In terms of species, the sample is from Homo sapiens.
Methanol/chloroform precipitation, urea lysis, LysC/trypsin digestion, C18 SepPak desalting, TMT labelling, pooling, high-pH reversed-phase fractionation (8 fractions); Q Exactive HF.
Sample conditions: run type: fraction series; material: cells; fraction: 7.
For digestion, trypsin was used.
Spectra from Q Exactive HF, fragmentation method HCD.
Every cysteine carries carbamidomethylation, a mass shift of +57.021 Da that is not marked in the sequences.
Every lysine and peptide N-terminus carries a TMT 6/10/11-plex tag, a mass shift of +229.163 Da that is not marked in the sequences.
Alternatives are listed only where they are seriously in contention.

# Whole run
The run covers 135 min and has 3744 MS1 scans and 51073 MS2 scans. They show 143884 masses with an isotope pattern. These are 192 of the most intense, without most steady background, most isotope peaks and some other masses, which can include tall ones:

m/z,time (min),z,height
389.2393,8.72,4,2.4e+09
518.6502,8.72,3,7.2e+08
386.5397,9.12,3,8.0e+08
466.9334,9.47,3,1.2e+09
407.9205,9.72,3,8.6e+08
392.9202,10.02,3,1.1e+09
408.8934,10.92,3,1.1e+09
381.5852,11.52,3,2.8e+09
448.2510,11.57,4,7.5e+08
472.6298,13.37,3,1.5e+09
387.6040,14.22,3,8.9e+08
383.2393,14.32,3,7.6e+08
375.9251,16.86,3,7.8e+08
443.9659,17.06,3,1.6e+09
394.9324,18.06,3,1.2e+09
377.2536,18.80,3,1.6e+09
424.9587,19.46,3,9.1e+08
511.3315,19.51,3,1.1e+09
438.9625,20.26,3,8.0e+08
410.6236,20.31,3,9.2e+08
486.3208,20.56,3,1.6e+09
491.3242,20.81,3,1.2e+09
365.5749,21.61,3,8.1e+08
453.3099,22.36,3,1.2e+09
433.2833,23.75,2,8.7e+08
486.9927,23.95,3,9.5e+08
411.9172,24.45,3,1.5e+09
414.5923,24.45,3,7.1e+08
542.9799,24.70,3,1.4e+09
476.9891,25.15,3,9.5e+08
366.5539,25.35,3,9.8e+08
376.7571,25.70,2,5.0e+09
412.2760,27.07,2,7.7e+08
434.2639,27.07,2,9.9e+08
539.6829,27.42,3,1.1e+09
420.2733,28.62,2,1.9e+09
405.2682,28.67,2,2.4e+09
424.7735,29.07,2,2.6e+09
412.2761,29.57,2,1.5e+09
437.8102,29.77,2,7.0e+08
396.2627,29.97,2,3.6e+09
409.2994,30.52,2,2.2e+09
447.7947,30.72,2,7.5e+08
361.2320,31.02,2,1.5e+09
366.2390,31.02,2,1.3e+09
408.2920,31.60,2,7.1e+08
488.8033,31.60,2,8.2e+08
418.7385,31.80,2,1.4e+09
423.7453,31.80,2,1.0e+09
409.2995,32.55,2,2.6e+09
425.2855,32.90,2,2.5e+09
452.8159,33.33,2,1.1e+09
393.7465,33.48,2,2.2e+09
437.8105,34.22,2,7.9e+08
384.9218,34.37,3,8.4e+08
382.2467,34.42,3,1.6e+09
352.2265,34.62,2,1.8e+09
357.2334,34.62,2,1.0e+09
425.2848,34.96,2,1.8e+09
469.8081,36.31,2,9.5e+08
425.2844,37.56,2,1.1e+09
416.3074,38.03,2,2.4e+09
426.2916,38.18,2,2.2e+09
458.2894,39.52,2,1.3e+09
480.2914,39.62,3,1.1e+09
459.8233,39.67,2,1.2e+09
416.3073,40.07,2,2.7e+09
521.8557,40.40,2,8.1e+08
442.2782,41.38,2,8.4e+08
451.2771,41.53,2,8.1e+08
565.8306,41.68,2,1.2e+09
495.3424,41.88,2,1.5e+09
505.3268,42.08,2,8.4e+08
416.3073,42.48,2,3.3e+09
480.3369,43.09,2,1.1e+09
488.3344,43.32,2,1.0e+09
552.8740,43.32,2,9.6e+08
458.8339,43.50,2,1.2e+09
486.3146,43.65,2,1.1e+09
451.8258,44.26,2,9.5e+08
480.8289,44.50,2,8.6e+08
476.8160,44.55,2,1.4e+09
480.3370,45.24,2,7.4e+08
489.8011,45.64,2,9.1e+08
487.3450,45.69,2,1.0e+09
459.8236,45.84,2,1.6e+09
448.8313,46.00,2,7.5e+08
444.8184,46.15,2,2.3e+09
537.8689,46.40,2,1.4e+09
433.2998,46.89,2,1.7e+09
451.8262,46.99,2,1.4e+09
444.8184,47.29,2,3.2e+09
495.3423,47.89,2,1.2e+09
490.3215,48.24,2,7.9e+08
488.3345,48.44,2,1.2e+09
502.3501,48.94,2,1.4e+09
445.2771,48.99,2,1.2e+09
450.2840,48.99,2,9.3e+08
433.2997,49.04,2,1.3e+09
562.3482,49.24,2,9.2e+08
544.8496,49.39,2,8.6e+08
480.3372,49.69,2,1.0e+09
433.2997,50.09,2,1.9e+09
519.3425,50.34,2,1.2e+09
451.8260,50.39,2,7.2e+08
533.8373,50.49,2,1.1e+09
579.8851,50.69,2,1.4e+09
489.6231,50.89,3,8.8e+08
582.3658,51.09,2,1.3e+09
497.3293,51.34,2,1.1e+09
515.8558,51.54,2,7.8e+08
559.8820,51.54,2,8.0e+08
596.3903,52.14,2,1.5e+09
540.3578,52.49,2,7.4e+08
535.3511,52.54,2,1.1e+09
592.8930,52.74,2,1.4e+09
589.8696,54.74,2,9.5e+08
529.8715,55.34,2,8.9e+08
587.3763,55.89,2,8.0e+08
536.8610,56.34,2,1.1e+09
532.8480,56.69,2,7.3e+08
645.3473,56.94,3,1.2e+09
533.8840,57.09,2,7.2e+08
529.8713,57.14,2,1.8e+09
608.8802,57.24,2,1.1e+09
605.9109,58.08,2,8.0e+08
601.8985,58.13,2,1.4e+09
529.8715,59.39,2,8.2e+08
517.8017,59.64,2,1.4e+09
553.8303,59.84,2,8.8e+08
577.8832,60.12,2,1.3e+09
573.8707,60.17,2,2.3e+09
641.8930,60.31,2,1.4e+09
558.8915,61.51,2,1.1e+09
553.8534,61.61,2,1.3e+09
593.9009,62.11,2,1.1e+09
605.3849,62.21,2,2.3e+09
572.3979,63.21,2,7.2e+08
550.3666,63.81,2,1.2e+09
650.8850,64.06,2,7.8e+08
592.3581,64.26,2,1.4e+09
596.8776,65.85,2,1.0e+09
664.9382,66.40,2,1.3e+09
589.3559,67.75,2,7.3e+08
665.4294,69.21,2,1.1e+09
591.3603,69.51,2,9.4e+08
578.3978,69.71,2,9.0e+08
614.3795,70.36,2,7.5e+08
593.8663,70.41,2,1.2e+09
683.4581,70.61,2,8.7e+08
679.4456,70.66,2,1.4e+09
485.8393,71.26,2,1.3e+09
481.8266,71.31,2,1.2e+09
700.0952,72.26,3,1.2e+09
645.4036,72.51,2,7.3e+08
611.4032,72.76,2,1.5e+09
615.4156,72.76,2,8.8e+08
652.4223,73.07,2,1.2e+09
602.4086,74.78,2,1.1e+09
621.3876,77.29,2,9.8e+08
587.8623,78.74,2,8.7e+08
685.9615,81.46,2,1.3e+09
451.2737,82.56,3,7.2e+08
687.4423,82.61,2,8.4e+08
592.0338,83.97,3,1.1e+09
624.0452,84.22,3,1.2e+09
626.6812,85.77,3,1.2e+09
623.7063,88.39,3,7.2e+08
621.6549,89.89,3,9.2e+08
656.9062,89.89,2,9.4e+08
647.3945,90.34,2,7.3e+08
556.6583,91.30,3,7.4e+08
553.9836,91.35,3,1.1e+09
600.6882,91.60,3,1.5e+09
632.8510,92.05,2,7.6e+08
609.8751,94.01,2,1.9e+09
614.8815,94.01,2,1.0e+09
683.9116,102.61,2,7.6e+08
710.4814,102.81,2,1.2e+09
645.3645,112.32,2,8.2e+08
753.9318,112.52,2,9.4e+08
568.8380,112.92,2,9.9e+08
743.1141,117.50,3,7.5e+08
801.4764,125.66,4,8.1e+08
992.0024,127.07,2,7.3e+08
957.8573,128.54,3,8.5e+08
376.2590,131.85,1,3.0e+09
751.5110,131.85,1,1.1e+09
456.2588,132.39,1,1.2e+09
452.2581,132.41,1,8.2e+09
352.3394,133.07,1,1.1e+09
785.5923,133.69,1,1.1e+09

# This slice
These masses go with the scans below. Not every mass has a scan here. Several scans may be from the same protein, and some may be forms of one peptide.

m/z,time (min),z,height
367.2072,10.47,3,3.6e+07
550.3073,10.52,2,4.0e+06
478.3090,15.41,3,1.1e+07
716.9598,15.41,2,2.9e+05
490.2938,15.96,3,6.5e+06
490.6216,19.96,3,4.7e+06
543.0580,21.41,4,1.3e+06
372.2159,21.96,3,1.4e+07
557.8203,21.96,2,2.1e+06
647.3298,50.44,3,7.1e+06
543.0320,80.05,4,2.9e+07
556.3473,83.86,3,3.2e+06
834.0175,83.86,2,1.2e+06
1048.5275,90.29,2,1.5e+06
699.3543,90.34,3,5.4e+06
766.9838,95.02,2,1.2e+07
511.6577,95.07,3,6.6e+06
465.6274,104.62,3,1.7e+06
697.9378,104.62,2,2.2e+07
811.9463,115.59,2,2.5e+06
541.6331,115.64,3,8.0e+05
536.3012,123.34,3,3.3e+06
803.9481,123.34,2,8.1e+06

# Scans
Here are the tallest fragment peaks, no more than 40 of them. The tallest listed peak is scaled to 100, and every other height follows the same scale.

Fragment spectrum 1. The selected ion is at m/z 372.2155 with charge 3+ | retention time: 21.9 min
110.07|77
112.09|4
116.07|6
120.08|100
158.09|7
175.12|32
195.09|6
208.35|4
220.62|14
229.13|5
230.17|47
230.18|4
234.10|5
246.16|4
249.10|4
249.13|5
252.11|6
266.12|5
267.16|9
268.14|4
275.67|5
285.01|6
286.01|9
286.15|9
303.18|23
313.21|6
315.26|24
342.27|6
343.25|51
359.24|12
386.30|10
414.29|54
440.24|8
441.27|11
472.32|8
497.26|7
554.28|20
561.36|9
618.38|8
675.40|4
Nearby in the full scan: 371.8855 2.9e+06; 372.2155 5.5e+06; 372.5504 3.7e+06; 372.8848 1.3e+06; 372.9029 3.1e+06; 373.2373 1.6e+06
Assigned peaks:
175.12 y1 +R
303.18 y2 +Q
440.24 y3 +H
220.62 y3^2
497.26 y4 +G
249.13 y4^2
554.28 y5 +G
343.25 b1 +I
414.29 b2 +A
561.36 b3 +F
618.38 b4 +G
675.40 b5 +G
158.09 y1-NH3
286.15 y2-NH3
315.26 a1
386.30 a2
195.09 GH internal
252.11 GGH internal
266.12 HQ internal
110.07 immonium H
112.09 immonium R-NH3
120.08 immonium F
230.17 cleaved tag
Peptide: IAFGGHQR (confident, 99%)
From: Structural maintenance of chromosomes protein 1A (SMC1A, Q14683)

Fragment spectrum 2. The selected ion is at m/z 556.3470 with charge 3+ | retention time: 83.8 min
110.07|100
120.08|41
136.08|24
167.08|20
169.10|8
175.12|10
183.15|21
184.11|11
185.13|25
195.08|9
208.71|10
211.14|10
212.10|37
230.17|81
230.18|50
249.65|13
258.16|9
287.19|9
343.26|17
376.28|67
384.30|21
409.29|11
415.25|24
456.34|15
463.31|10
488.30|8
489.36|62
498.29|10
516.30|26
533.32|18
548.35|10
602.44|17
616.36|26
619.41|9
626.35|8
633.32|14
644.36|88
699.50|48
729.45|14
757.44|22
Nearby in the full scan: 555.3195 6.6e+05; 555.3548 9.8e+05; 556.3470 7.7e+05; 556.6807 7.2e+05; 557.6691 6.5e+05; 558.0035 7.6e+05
Assigned peaks:
376.28 y1 +K
489.36 y2 +L
602.44 y3 +L
699.50 y4 +P
287.19 b1 +G
415.25 b2 +Q
516.30 b3 +T
644.36 b4 +Q
757.44 b5 +I
498.29 b3-H2O
626.35 b4-H2O
488.30 a3
616.36 a4
729.45 a5
230.17 cleaved tag
Peptide: GQTQIPNPLLK (confident, 99%)
From: Transcription termination factor 4, mitochondrial (MTERF4, Q7Z6M4)

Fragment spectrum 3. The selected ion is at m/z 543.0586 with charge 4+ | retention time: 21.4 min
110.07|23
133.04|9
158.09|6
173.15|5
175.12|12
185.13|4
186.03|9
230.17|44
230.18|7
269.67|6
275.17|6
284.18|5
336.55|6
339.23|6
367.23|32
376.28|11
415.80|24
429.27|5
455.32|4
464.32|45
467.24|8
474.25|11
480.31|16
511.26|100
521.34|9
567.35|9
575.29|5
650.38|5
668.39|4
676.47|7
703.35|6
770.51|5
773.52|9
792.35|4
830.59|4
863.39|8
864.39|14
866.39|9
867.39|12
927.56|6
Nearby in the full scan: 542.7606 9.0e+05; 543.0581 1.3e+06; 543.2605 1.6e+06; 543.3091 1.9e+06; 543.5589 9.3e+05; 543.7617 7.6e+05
Assigned peaks:
376.28 y1 +K
830.59 y3 +PK
415.80 y3^2
464.32 y4^2 +P
521.34 y5^2 +N
367.23 b1 +H
480.31 b2 +L
567.35 b3 +S
284.18 b3^2
668.39 b4 +T
275.17 b3-H2O^2
650.38 b4-H2O
339.23 a1
110.07 immonium H
133.04 immonium C(cam)
230.17 cleaved tag
Peptide: HLSTCDGQNPPKK (confident, 99%)
From: NF-kappa-B-repressing factor (NKRF, O15226)

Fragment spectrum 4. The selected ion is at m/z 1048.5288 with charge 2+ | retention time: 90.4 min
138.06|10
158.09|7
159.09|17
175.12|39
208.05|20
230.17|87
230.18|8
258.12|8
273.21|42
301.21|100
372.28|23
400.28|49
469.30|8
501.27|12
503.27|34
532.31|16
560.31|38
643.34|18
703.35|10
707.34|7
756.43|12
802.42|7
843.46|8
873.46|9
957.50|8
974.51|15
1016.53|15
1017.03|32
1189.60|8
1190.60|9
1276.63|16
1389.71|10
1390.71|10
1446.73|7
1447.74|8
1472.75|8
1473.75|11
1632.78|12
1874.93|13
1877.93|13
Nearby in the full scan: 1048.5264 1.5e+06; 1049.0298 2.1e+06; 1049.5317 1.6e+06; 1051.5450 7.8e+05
Assigned peaks:
175.12 y1 +R
503.27 y4 +AWA
703.35 y6 +AE
802.42 y7 +V
873.46 y8 +A
974.51 y9 +T
1189.60 y11 +NT
1276.63 y12 +S
1389.71 y13 +L
301.21 b1 +A
400.28 b2 +V
560.31 b3 +C
707.34 b4 +M(ox)
158.09 y1-NH3
1472.75 y14-CH4SO
1632.78 y15-CH4SO
643.34 b4-CH4SO
756.43 b5-CH4SO
843.46 b6-CH4SO
957.50 b7-CH4SO
1446.73 b12-H2O
273.21 a1
372.28 a2
532.31 a3
1016.53 parent-CH4SO^2
258.12 AW internal
159.09 immonium W
230.17 cleaved tag
1017.03 parent-CH4SO^2+i
1190.60 y11+i
1390.71 y13+i
1447.74 b12-H2O+i
1473.75 y14-CH4SO+i
Peptide: AVCM(ox)LSNTTAVAEAWAR (confident, 99%)
From: Tubulin alpha-1C chain (TUBA1C, Q9BQE3)

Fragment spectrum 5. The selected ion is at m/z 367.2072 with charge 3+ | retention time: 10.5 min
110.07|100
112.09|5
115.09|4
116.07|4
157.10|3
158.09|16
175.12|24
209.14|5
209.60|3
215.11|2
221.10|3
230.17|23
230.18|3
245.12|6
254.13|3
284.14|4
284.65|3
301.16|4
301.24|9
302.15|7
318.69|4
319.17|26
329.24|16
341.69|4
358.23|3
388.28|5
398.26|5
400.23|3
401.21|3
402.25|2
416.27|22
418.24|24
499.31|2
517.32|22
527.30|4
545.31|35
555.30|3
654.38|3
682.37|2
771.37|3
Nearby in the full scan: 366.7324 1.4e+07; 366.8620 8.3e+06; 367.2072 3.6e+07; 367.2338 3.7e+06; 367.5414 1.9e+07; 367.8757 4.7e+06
Assigned peaks:
175.12 y1 +R
319.17 y3 +GS
418.24 y4 +V
555.30 y5 +H
771.37 y7 +SE
329.24 b1 +V
416.27 b2 +S
545.31 b3 +E
682.37 b4 +H
341.69 b4^2
158.09 y1-NH3
245.12 y2-NH3
301.16 y3-H2O
302.15 y3-NH3
400.23 y4-H2O
401.21 y4-NH3
398.26 b2-H2O
527.30 b3-H2O
301.24 a1
388.28 a2
517.32 a3
654.38 a4
157.10 VG internal
110.07 immonium H
112.09 immonium R-NH3
230.17 cleaved tag
Peptide: VSEHVGSR (confident, 99%)
From: SWI/SNF complex subunit SMARCC2 (SMARCC2, Q8TAQ2) (or a close relative)

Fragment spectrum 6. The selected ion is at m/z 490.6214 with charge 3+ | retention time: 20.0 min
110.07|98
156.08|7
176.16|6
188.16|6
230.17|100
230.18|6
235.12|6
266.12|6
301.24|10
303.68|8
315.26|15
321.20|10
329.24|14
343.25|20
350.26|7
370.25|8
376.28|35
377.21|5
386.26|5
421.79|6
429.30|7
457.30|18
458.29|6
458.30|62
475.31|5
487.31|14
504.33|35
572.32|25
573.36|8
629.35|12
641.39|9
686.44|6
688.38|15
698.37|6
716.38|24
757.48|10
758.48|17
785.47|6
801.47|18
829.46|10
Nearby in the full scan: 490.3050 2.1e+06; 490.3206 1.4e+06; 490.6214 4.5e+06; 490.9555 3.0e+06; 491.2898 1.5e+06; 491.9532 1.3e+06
Assigned peaks:
376.28 y1 +K
504.33 y2 +Q
641.39 y3 +H
321.20 y3^2
329.24 b1 +V
457.30 b2 +Q
572.32 b3 +N(deam)
629.35 b4 +G
716.38 b5 +S
829.46 b6 +L
487.31 y2-NH3
698.37 b5-H2O
301.24 a1
429.30 a2
688.38 a5
801.47 a6
266.12 HQ internal
110.07 immonium H
230.17 cleaved tag
Peptide: VQN(deam)GSLHQK (possible, 50%); or VQN(deam)GSIHQK (possible, 50%)
These differ only by I and L, which have the same mass.
From: YTH domain-containing family protein 3 (YTHDF3, Q7Z739) (or a close relative)

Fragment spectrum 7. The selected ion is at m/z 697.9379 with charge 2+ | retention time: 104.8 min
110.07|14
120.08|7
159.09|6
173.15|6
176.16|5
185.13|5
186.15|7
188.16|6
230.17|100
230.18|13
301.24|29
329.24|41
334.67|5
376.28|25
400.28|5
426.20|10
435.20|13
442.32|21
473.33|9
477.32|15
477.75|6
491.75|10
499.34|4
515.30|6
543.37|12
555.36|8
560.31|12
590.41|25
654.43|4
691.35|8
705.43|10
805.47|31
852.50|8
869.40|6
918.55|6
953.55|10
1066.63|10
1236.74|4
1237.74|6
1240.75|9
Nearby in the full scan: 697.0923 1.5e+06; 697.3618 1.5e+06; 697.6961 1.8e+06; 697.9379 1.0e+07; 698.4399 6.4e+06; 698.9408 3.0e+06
Assigned peaks:
376.28 y1 +K
477.32 y2 +T
590.41 y3 +L
705.43 y4 +D
852.50 y5 +F
953.55 y6 +T
1066.63 y7 +L
329.24 b1 +V
442.32 b2 +L
543.37 b3 +T
805.47 b5 +FD
918.55 b6 +L
301.24 a1
120.08 immonium F
230.17 cleaved tag
Peptide: VLTFDLTK (confident, 99%)
From: Structural maintenance of chromosomes protein 1A (SMC1A, Q14683)

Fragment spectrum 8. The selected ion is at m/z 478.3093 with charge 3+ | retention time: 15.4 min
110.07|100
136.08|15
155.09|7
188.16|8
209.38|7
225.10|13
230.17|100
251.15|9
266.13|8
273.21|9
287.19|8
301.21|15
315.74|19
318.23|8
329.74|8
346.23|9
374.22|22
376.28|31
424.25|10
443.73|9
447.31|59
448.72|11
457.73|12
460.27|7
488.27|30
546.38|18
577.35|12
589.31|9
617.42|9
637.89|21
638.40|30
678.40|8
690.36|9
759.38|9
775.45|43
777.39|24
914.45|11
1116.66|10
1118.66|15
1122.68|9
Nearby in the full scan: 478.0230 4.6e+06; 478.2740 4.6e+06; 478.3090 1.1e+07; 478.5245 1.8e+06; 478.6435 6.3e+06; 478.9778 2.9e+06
Assigned peaks:
376.28 y1 +K
577.35 y4 +GSG
678.40 y5 +T
775.45 y6 +P
301.21 b1 +A
329.74 b2^2 +K
273.21 a1
230.17 cleaved tag
Peptide: AKPTGSGK (confident, 99%)
From: Ribosomal oxygenase 2 (RIOX2, Q8IUF8)
Probable co-eluting peptide: GSNTTSHLHQAVAK, 4+, precursor 478.02. Ions: b2 374.22, y2 447.31, b3 488.27, y3 546.38, b4 589.31, y4 617.42, b5 690.36, b6 777.39, b7 914.45

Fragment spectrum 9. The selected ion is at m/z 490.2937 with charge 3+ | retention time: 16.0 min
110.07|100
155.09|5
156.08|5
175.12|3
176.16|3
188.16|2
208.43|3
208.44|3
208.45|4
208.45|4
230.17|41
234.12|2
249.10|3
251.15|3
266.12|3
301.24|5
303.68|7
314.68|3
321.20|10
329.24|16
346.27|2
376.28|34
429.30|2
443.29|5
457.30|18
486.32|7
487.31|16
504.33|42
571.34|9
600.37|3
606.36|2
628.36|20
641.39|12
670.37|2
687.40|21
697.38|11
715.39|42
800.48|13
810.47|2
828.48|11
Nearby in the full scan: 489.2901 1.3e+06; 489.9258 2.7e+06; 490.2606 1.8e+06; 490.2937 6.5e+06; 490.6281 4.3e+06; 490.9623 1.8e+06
Assigned peaks:
376.28 y1 +K
504.33 y2 +Q
641.39 y3 +H
321.20 y3^2
329.24 b1 +V
457.30 b2 +Q
571.34 b3 +N
628.36 b4 +G
715.39 b5 +S
828.48 b6 +I
486.32 y2-H2O
487.31 y2-NH3
697.38 b5-H2O
810.47 b6-H2O
301.24 a1
429.30 a2
600.37 a4
687.40 a5
800.48 a6
251.15 IH internal
266.12 HQ internal
110.07 immonium H
230.17 cleaved tag
Peptide: VQNGSIHQK (possible, 60%); or VQNGSLHQK (unlikely, 35%)
These differ only by I and L, which have the same mass.
From: YTH domain-containing family protein 3 (YTHDF3, Q7Z739) (or a close relative)

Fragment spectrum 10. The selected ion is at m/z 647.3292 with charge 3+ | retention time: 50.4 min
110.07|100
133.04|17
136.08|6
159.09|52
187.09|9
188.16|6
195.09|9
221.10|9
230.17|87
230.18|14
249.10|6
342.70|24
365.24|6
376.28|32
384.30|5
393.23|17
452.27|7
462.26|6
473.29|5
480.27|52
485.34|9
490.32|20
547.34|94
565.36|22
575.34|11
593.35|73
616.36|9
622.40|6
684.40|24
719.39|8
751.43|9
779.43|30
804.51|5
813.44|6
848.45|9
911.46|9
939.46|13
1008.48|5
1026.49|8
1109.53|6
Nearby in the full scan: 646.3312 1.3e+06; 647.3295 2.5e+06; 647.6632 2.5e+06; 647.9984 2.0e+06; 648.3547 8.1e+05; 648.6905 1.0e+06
Assigned peaks:
376.28 y1 +K
490.32 y2 +N
547.34 y3 +G
684.40 y4 +H
342.70 y4^2
813.44 y5 +E
393.23 b1 +Y
480.27 b2 +S
593.35 b3 +I
779.43 b4 +W
939.46 b5 +C
1026.49 b6 +S
473.29 y2-NH3
462.26 b2-H2O
575.34 b3-H2O
1008.48 b6-H2O
1109.53 b7-H2O
365.24 a1
452.27 a2
565.36 a3
751.43 a4
911.46 a5
195.09 HG internal
110.07 immonium H
133.04 immonium C(cam)
136.08 immonium Y
159.09 immonium W
230.17 cleaved tag
Peptide: YSIWCSTEHGNK (confident, 99%)
From: YTH domain-containing family protein 3 (YTHDF3, Q7Z739) (or a close relative)

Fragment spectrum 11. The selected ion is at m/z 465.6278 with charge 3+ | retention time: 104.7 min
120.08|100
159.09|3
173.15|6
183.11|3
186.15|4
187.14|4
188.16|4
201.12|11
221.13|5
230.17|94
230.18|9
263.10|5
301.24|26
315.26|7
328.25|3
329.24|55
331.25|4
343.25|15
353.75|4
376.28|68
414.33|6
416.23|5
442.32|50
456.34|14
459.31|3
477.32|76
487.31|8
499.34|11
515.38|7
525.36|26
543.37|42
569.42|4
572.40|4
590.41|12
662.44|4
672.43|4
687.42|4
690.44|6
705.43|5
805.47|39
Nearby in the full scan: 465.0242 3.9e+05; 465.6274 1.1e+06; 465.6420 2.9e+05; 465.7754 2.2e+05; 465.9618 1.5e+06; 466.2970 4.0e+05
The same neutral mass as scan 7, at another charge and at about the same time. The peaks in common include that scan's b1, b2, b3, b5, y1, y2, y3 and y4.
Assigned peaks:
376.28 y1 +K
477.32 y2 +T
590.41 y3 +L
705.43 y4 +D
329.24 b1 +V
442.32 b2 +L
543.37 b3 +T
690.44 b4 +F
805.47 b5 +D
459.31 y2-H2O
572.40 y3-H2O
687.42 y4-H2O
525.36 b3-H2O
672.43 b4-H2O
301.24 a1
414.33 a2
515.38 a3
662.44 a4
263.10 FD internal
120.08 immonium F
230.17 cleaved tag
Peptide: VLTFDLTK (confident, 99%)
From: Structural maintenance of chromosomes protein 1A (SMC1A, Q14683)

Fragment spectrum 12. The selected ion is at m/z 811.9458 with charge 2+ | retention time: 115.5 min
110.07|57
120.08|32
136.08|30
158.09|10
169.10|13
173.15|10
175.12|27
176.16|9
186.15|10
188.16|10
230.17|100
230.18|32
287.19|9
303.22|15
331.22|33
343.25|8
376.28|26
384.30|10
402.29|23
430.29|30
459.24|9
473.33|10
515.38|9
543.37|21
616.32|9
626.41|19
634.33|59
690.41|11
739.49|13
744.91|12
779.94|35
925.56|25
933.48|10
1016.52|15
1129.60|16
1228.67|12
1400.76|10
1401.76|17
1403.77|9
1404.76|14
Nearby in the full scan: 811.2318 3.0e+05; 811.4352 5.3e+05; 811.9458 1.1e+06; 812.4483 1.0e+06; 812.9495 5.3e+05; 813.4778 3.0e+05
Assigned peaks:
175.12 y1 +R
634.33 y5
933.48 y8 +LAD
331.22 b1 +T
430.29 b2 +V
543.37 b3 +L
690.41 b4 +M(ox)
158.09 y1-NH3
616.32 y5-H2O
1016.52 y9-CH4SO
1129.60 y10-CH4SO
1228.67 y11-CH4SO
626.41 b4-CH4SO
739.49 b5-CH4SO
925.56 b7-CH4SO
303.22 a1
402.29 a2
515.38 a3
779.94 parent-CH4SO^2
230.17 cleaved tag
Peptide: TVLM(ox)LADQMISR (confident, 99%)
From: Casein kinase I isoform alpha (CSNK1A1, P48729) (or a close relative)

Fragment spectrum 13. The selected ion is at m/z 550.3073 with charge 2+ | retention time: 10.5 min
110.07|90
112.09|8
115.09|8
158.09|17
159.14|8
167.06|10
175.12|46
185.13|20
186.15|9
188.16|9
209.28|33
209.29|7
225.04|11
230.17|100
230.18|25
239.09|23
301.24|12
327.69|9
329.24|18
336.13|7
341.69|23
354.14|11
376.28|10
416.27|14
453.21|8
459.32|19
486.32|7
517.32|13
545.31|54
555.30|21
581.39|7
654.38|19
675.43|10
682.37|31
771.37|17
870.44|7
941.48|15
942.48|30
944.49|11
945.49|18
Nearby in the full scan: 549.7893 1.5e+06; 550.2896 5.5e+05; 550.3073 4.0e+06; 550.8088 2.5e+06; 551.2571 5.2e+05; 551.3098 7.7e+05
The same neutral mass as scan 5, at another charge and at about the same time. Shared peaks include scan 5's b1, b2, b3, b4, b4^2, y1, y5 and y7.
Assigned peaks:
175.12 y1 +R
555.30 y5
771.37 y7 +SE
329.24 b1 +V
416.27 b2 +S
545.31 b3 +E
682.37 b4 +H
341.69 b4^2
158.09 y1-NH3
301.24 a1
517.32 a3
654.38 a4
336.13 SEH-H2O internal
354.14 SEH internal
453.21 SEHV internal
110.07 immonium H
112.09 immonium R-NH3
230.17 cleaved tag
Peptide: VSEHVGSR (probable, 90%)
From: SWI/SNF complex subunit SMARCC2 (SMARCC2, Q8TAQ2) (or a close relative)

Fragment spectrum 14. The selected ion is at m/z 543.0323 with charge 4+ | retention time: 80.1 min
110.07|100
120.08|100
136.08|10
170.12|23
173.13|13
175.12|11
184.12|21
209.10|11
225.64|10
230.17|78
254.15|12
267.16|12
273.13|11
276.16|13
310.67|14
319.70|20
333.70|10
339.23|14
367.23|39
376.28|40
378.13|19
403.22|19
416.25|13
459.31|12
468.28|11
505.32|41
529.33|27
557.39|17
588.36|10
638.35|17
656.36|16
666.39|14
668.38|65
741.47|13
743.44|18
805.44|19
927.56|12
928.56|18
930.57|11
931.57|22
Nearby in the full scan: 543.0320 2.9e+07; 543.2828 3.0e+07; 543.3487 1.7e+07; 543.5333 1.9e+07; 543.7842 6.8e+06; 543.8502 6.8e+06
Assigned peaks:
376.28 y1 +K
505.32 y2 +E
668.38 y3 +Y
805.44 y4 +H
403.22 y4^2
367.23 b1 +H
184.12 b1^2
468.28 b2 +T
656.36 b4 +TS
225.64 b2-H2O^2
276.16 b3-H2O^2
638.35 b4-H2O
339.23 a1
209.10 AH internal
378.13 FDD internal
110.07 immonium H
120.08 immonium F
136.08 immonium Y
230.17 cleaved tag
Peptide: HTTSIFDDFAHYEK (confident, 99%)
From: YTH domain-containing family protein 3 (YTHDF3, Q7Z739) (or a close relative)

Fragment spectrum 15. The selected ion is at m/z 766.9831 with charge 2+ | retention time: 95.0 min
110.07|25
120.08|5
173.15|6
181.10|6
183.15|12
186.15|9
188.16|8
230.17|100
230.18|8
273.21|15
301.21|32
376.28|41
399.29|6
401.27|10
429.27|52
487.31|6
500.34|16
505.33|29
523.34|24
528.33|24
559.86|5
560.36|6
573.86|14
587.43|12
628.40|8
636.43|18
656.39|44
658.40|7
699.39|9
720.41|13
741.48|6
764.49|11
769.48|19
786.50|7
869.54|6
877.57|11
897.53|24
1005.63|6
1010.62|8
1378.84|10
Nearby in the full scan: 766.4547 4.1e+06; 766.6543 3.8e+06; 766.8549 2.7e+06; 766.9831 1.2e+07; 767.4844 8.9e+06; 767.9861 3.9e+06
Assigned peaks:
376.28 y1 +K
523.34 y2 +F
636.43 y3 +L
764.49 y4 +Q
877.57 y5 +L
1005.63 y6 +Q
301.21 b1 +A
429.27 b2 +Q
528.33 b3 +V
656.39 b4 +Q
769.48 b5 +L
897.53 b6 +Q
1010.62 b7 +L
273.21 a1
401.27 a2
500.34 a3
628.40 a4
741.48 a5
869.54 a6
120.08 immonium F
230.17 cleaved tag
Peptide: AQVQLQLFK (confident, 99%)
From: Structural maintenance of chromosomes protein 1A (SMC1A, Q14683)

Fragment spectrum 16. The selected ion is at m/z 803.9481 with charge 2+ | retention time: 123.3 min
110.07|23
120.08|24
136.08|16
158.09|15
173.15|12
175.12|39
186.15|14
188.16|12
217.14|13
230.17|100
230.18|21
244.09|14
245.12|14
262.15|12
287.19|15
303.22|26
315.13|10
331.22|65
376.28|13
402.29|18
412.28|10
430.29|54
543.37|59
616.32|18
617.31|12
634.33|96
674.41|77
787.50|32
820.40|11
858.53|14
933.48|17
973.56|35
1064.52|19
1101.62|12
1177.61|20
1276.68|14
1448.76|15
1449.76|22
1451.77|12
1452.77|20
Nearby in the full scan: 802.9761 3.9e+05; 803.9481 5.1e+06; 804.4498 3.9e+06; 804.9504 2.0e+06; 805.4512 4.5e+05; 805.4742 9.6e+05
Against scan 12, the neutral mass is about 16.00 Da lighter. Shared peaks include that scan's b1, b2, b3, y1, y5 and y8. Moved by the same mass: scan 12's b4 to 674.41.
Assigned peaks:
175.12 y1 +R
262.15 y2 +S
634.33 y5 +QMI
820.40 y7 +AD
933.48 y8 +L
1064.52 y9 +M
1177.61 y10 +L
1276.68 y11 +V
331.22 b1 +T
430.29 b2 +V
543.37 b3 +L
674.41 b4 +M
787.50 b5 +L
858.53 b6 +A
973.56 b7 +D
1101.62 b8 +Q
158.09 y1-NH3
245.12 y2-NH3
616.32 y5-H2O
617.31 y5-NH3
412.28 b2-H2O
303.22 a1
402.29 a2
244.09 DQ internal
315.13 ADQ internal
230.17 cleaved tag
Peptide: TVLMLADQMISR (confident, 99%)
From: Casein kinase I isoform alpha (CSNK1A1, P48729) (or a close relative)

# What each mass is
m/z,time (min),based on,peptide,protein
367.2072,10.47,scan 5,VSEHVGSR,SMARCC2 (or a close relative)
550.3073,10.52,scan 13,VSEHVGSR,SMARCC2 (or a close relative)
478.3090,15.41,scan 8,AKPTGSGK,RIOX2
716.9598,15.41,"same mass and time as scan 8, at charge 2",AKPTGSGK,RIOX2
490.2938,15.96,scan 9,VQNGSIHQK (I or L uncertain),YTHDF3 (or a close relative)
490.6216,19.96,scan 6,VQN(deam)GSLHQK (I or L uncertain),YTHDF3 (or a close relative)
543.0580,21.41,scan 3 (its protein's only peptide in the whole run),HLSTCDGQNPPKK,NKRF (rests on one peptide)
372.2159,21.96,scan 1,IAFGGHQR,SMC1A
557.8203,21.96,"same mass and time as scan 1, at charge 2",IAFGGHQR,SMC1A
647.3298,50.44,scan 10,YSIWCSTEHGNK,YTHDF3 (or a close relative)
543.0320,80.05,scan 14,HTTSIFDDFAHYEK,YTHDF3 (or a close relative)
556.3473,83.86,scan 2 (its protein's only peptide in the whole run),GQTQIPNPLLK,MTERF4 (rests on one peptide)
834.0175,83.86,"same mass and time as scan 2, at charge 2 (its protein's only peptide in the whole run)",GQTQIPNPLLK,MTERF4 (rests on one peptide)
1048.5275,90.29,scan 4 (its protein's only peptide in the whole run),AVCM(ox)LSNTTAVAEAWAR,TUBA1C (rests on one peptide)
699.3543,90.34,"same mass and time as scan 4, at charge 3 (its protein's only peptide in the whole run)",AVCM(ox)LSNTTAVAEAWAR,TUBA1C (rests on one peptide)
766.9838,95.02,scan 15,AQVQLQLFK,SMC1A
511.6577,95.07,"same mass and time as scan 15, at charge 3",AQVQLQLFK,SMC1A
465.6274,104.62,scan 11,VLTFDLTK,SMC1A
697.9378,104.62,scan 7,VLTFDLTK,SMC1A
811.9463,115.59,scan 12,TVLM(ox)LADQMISR,CSNK1A1 (or a close relative)
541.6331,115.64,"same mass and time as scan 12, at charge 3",TVLM(ox)LADQMISR,CSNK1A1 (or a close relative)
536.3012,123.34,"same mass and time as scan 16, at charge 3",TVLMLADQMISR,CSNK1A1 (or a close relative)
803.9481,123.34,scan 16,TVLMLADQMISR,CSNK1A1 (or a close relative)

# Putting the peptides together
- Scans 1, 7, 11 and 15: 3 peptides of Structural maintenance of chromosomes protein 1A (SMC1A, Q14683). These scans cover residues 219-227, 628-635 and 1215-1222 of its 1233 residues.
- Scans 6, 9, 10 and 14: 4 peptides of YTH domain-containing family protein 3 (YTHDF3, Q7Z739). These scans cover residues 19-27, 435-446 and 555-568 of its 585 residues. Each could also come from a close relative.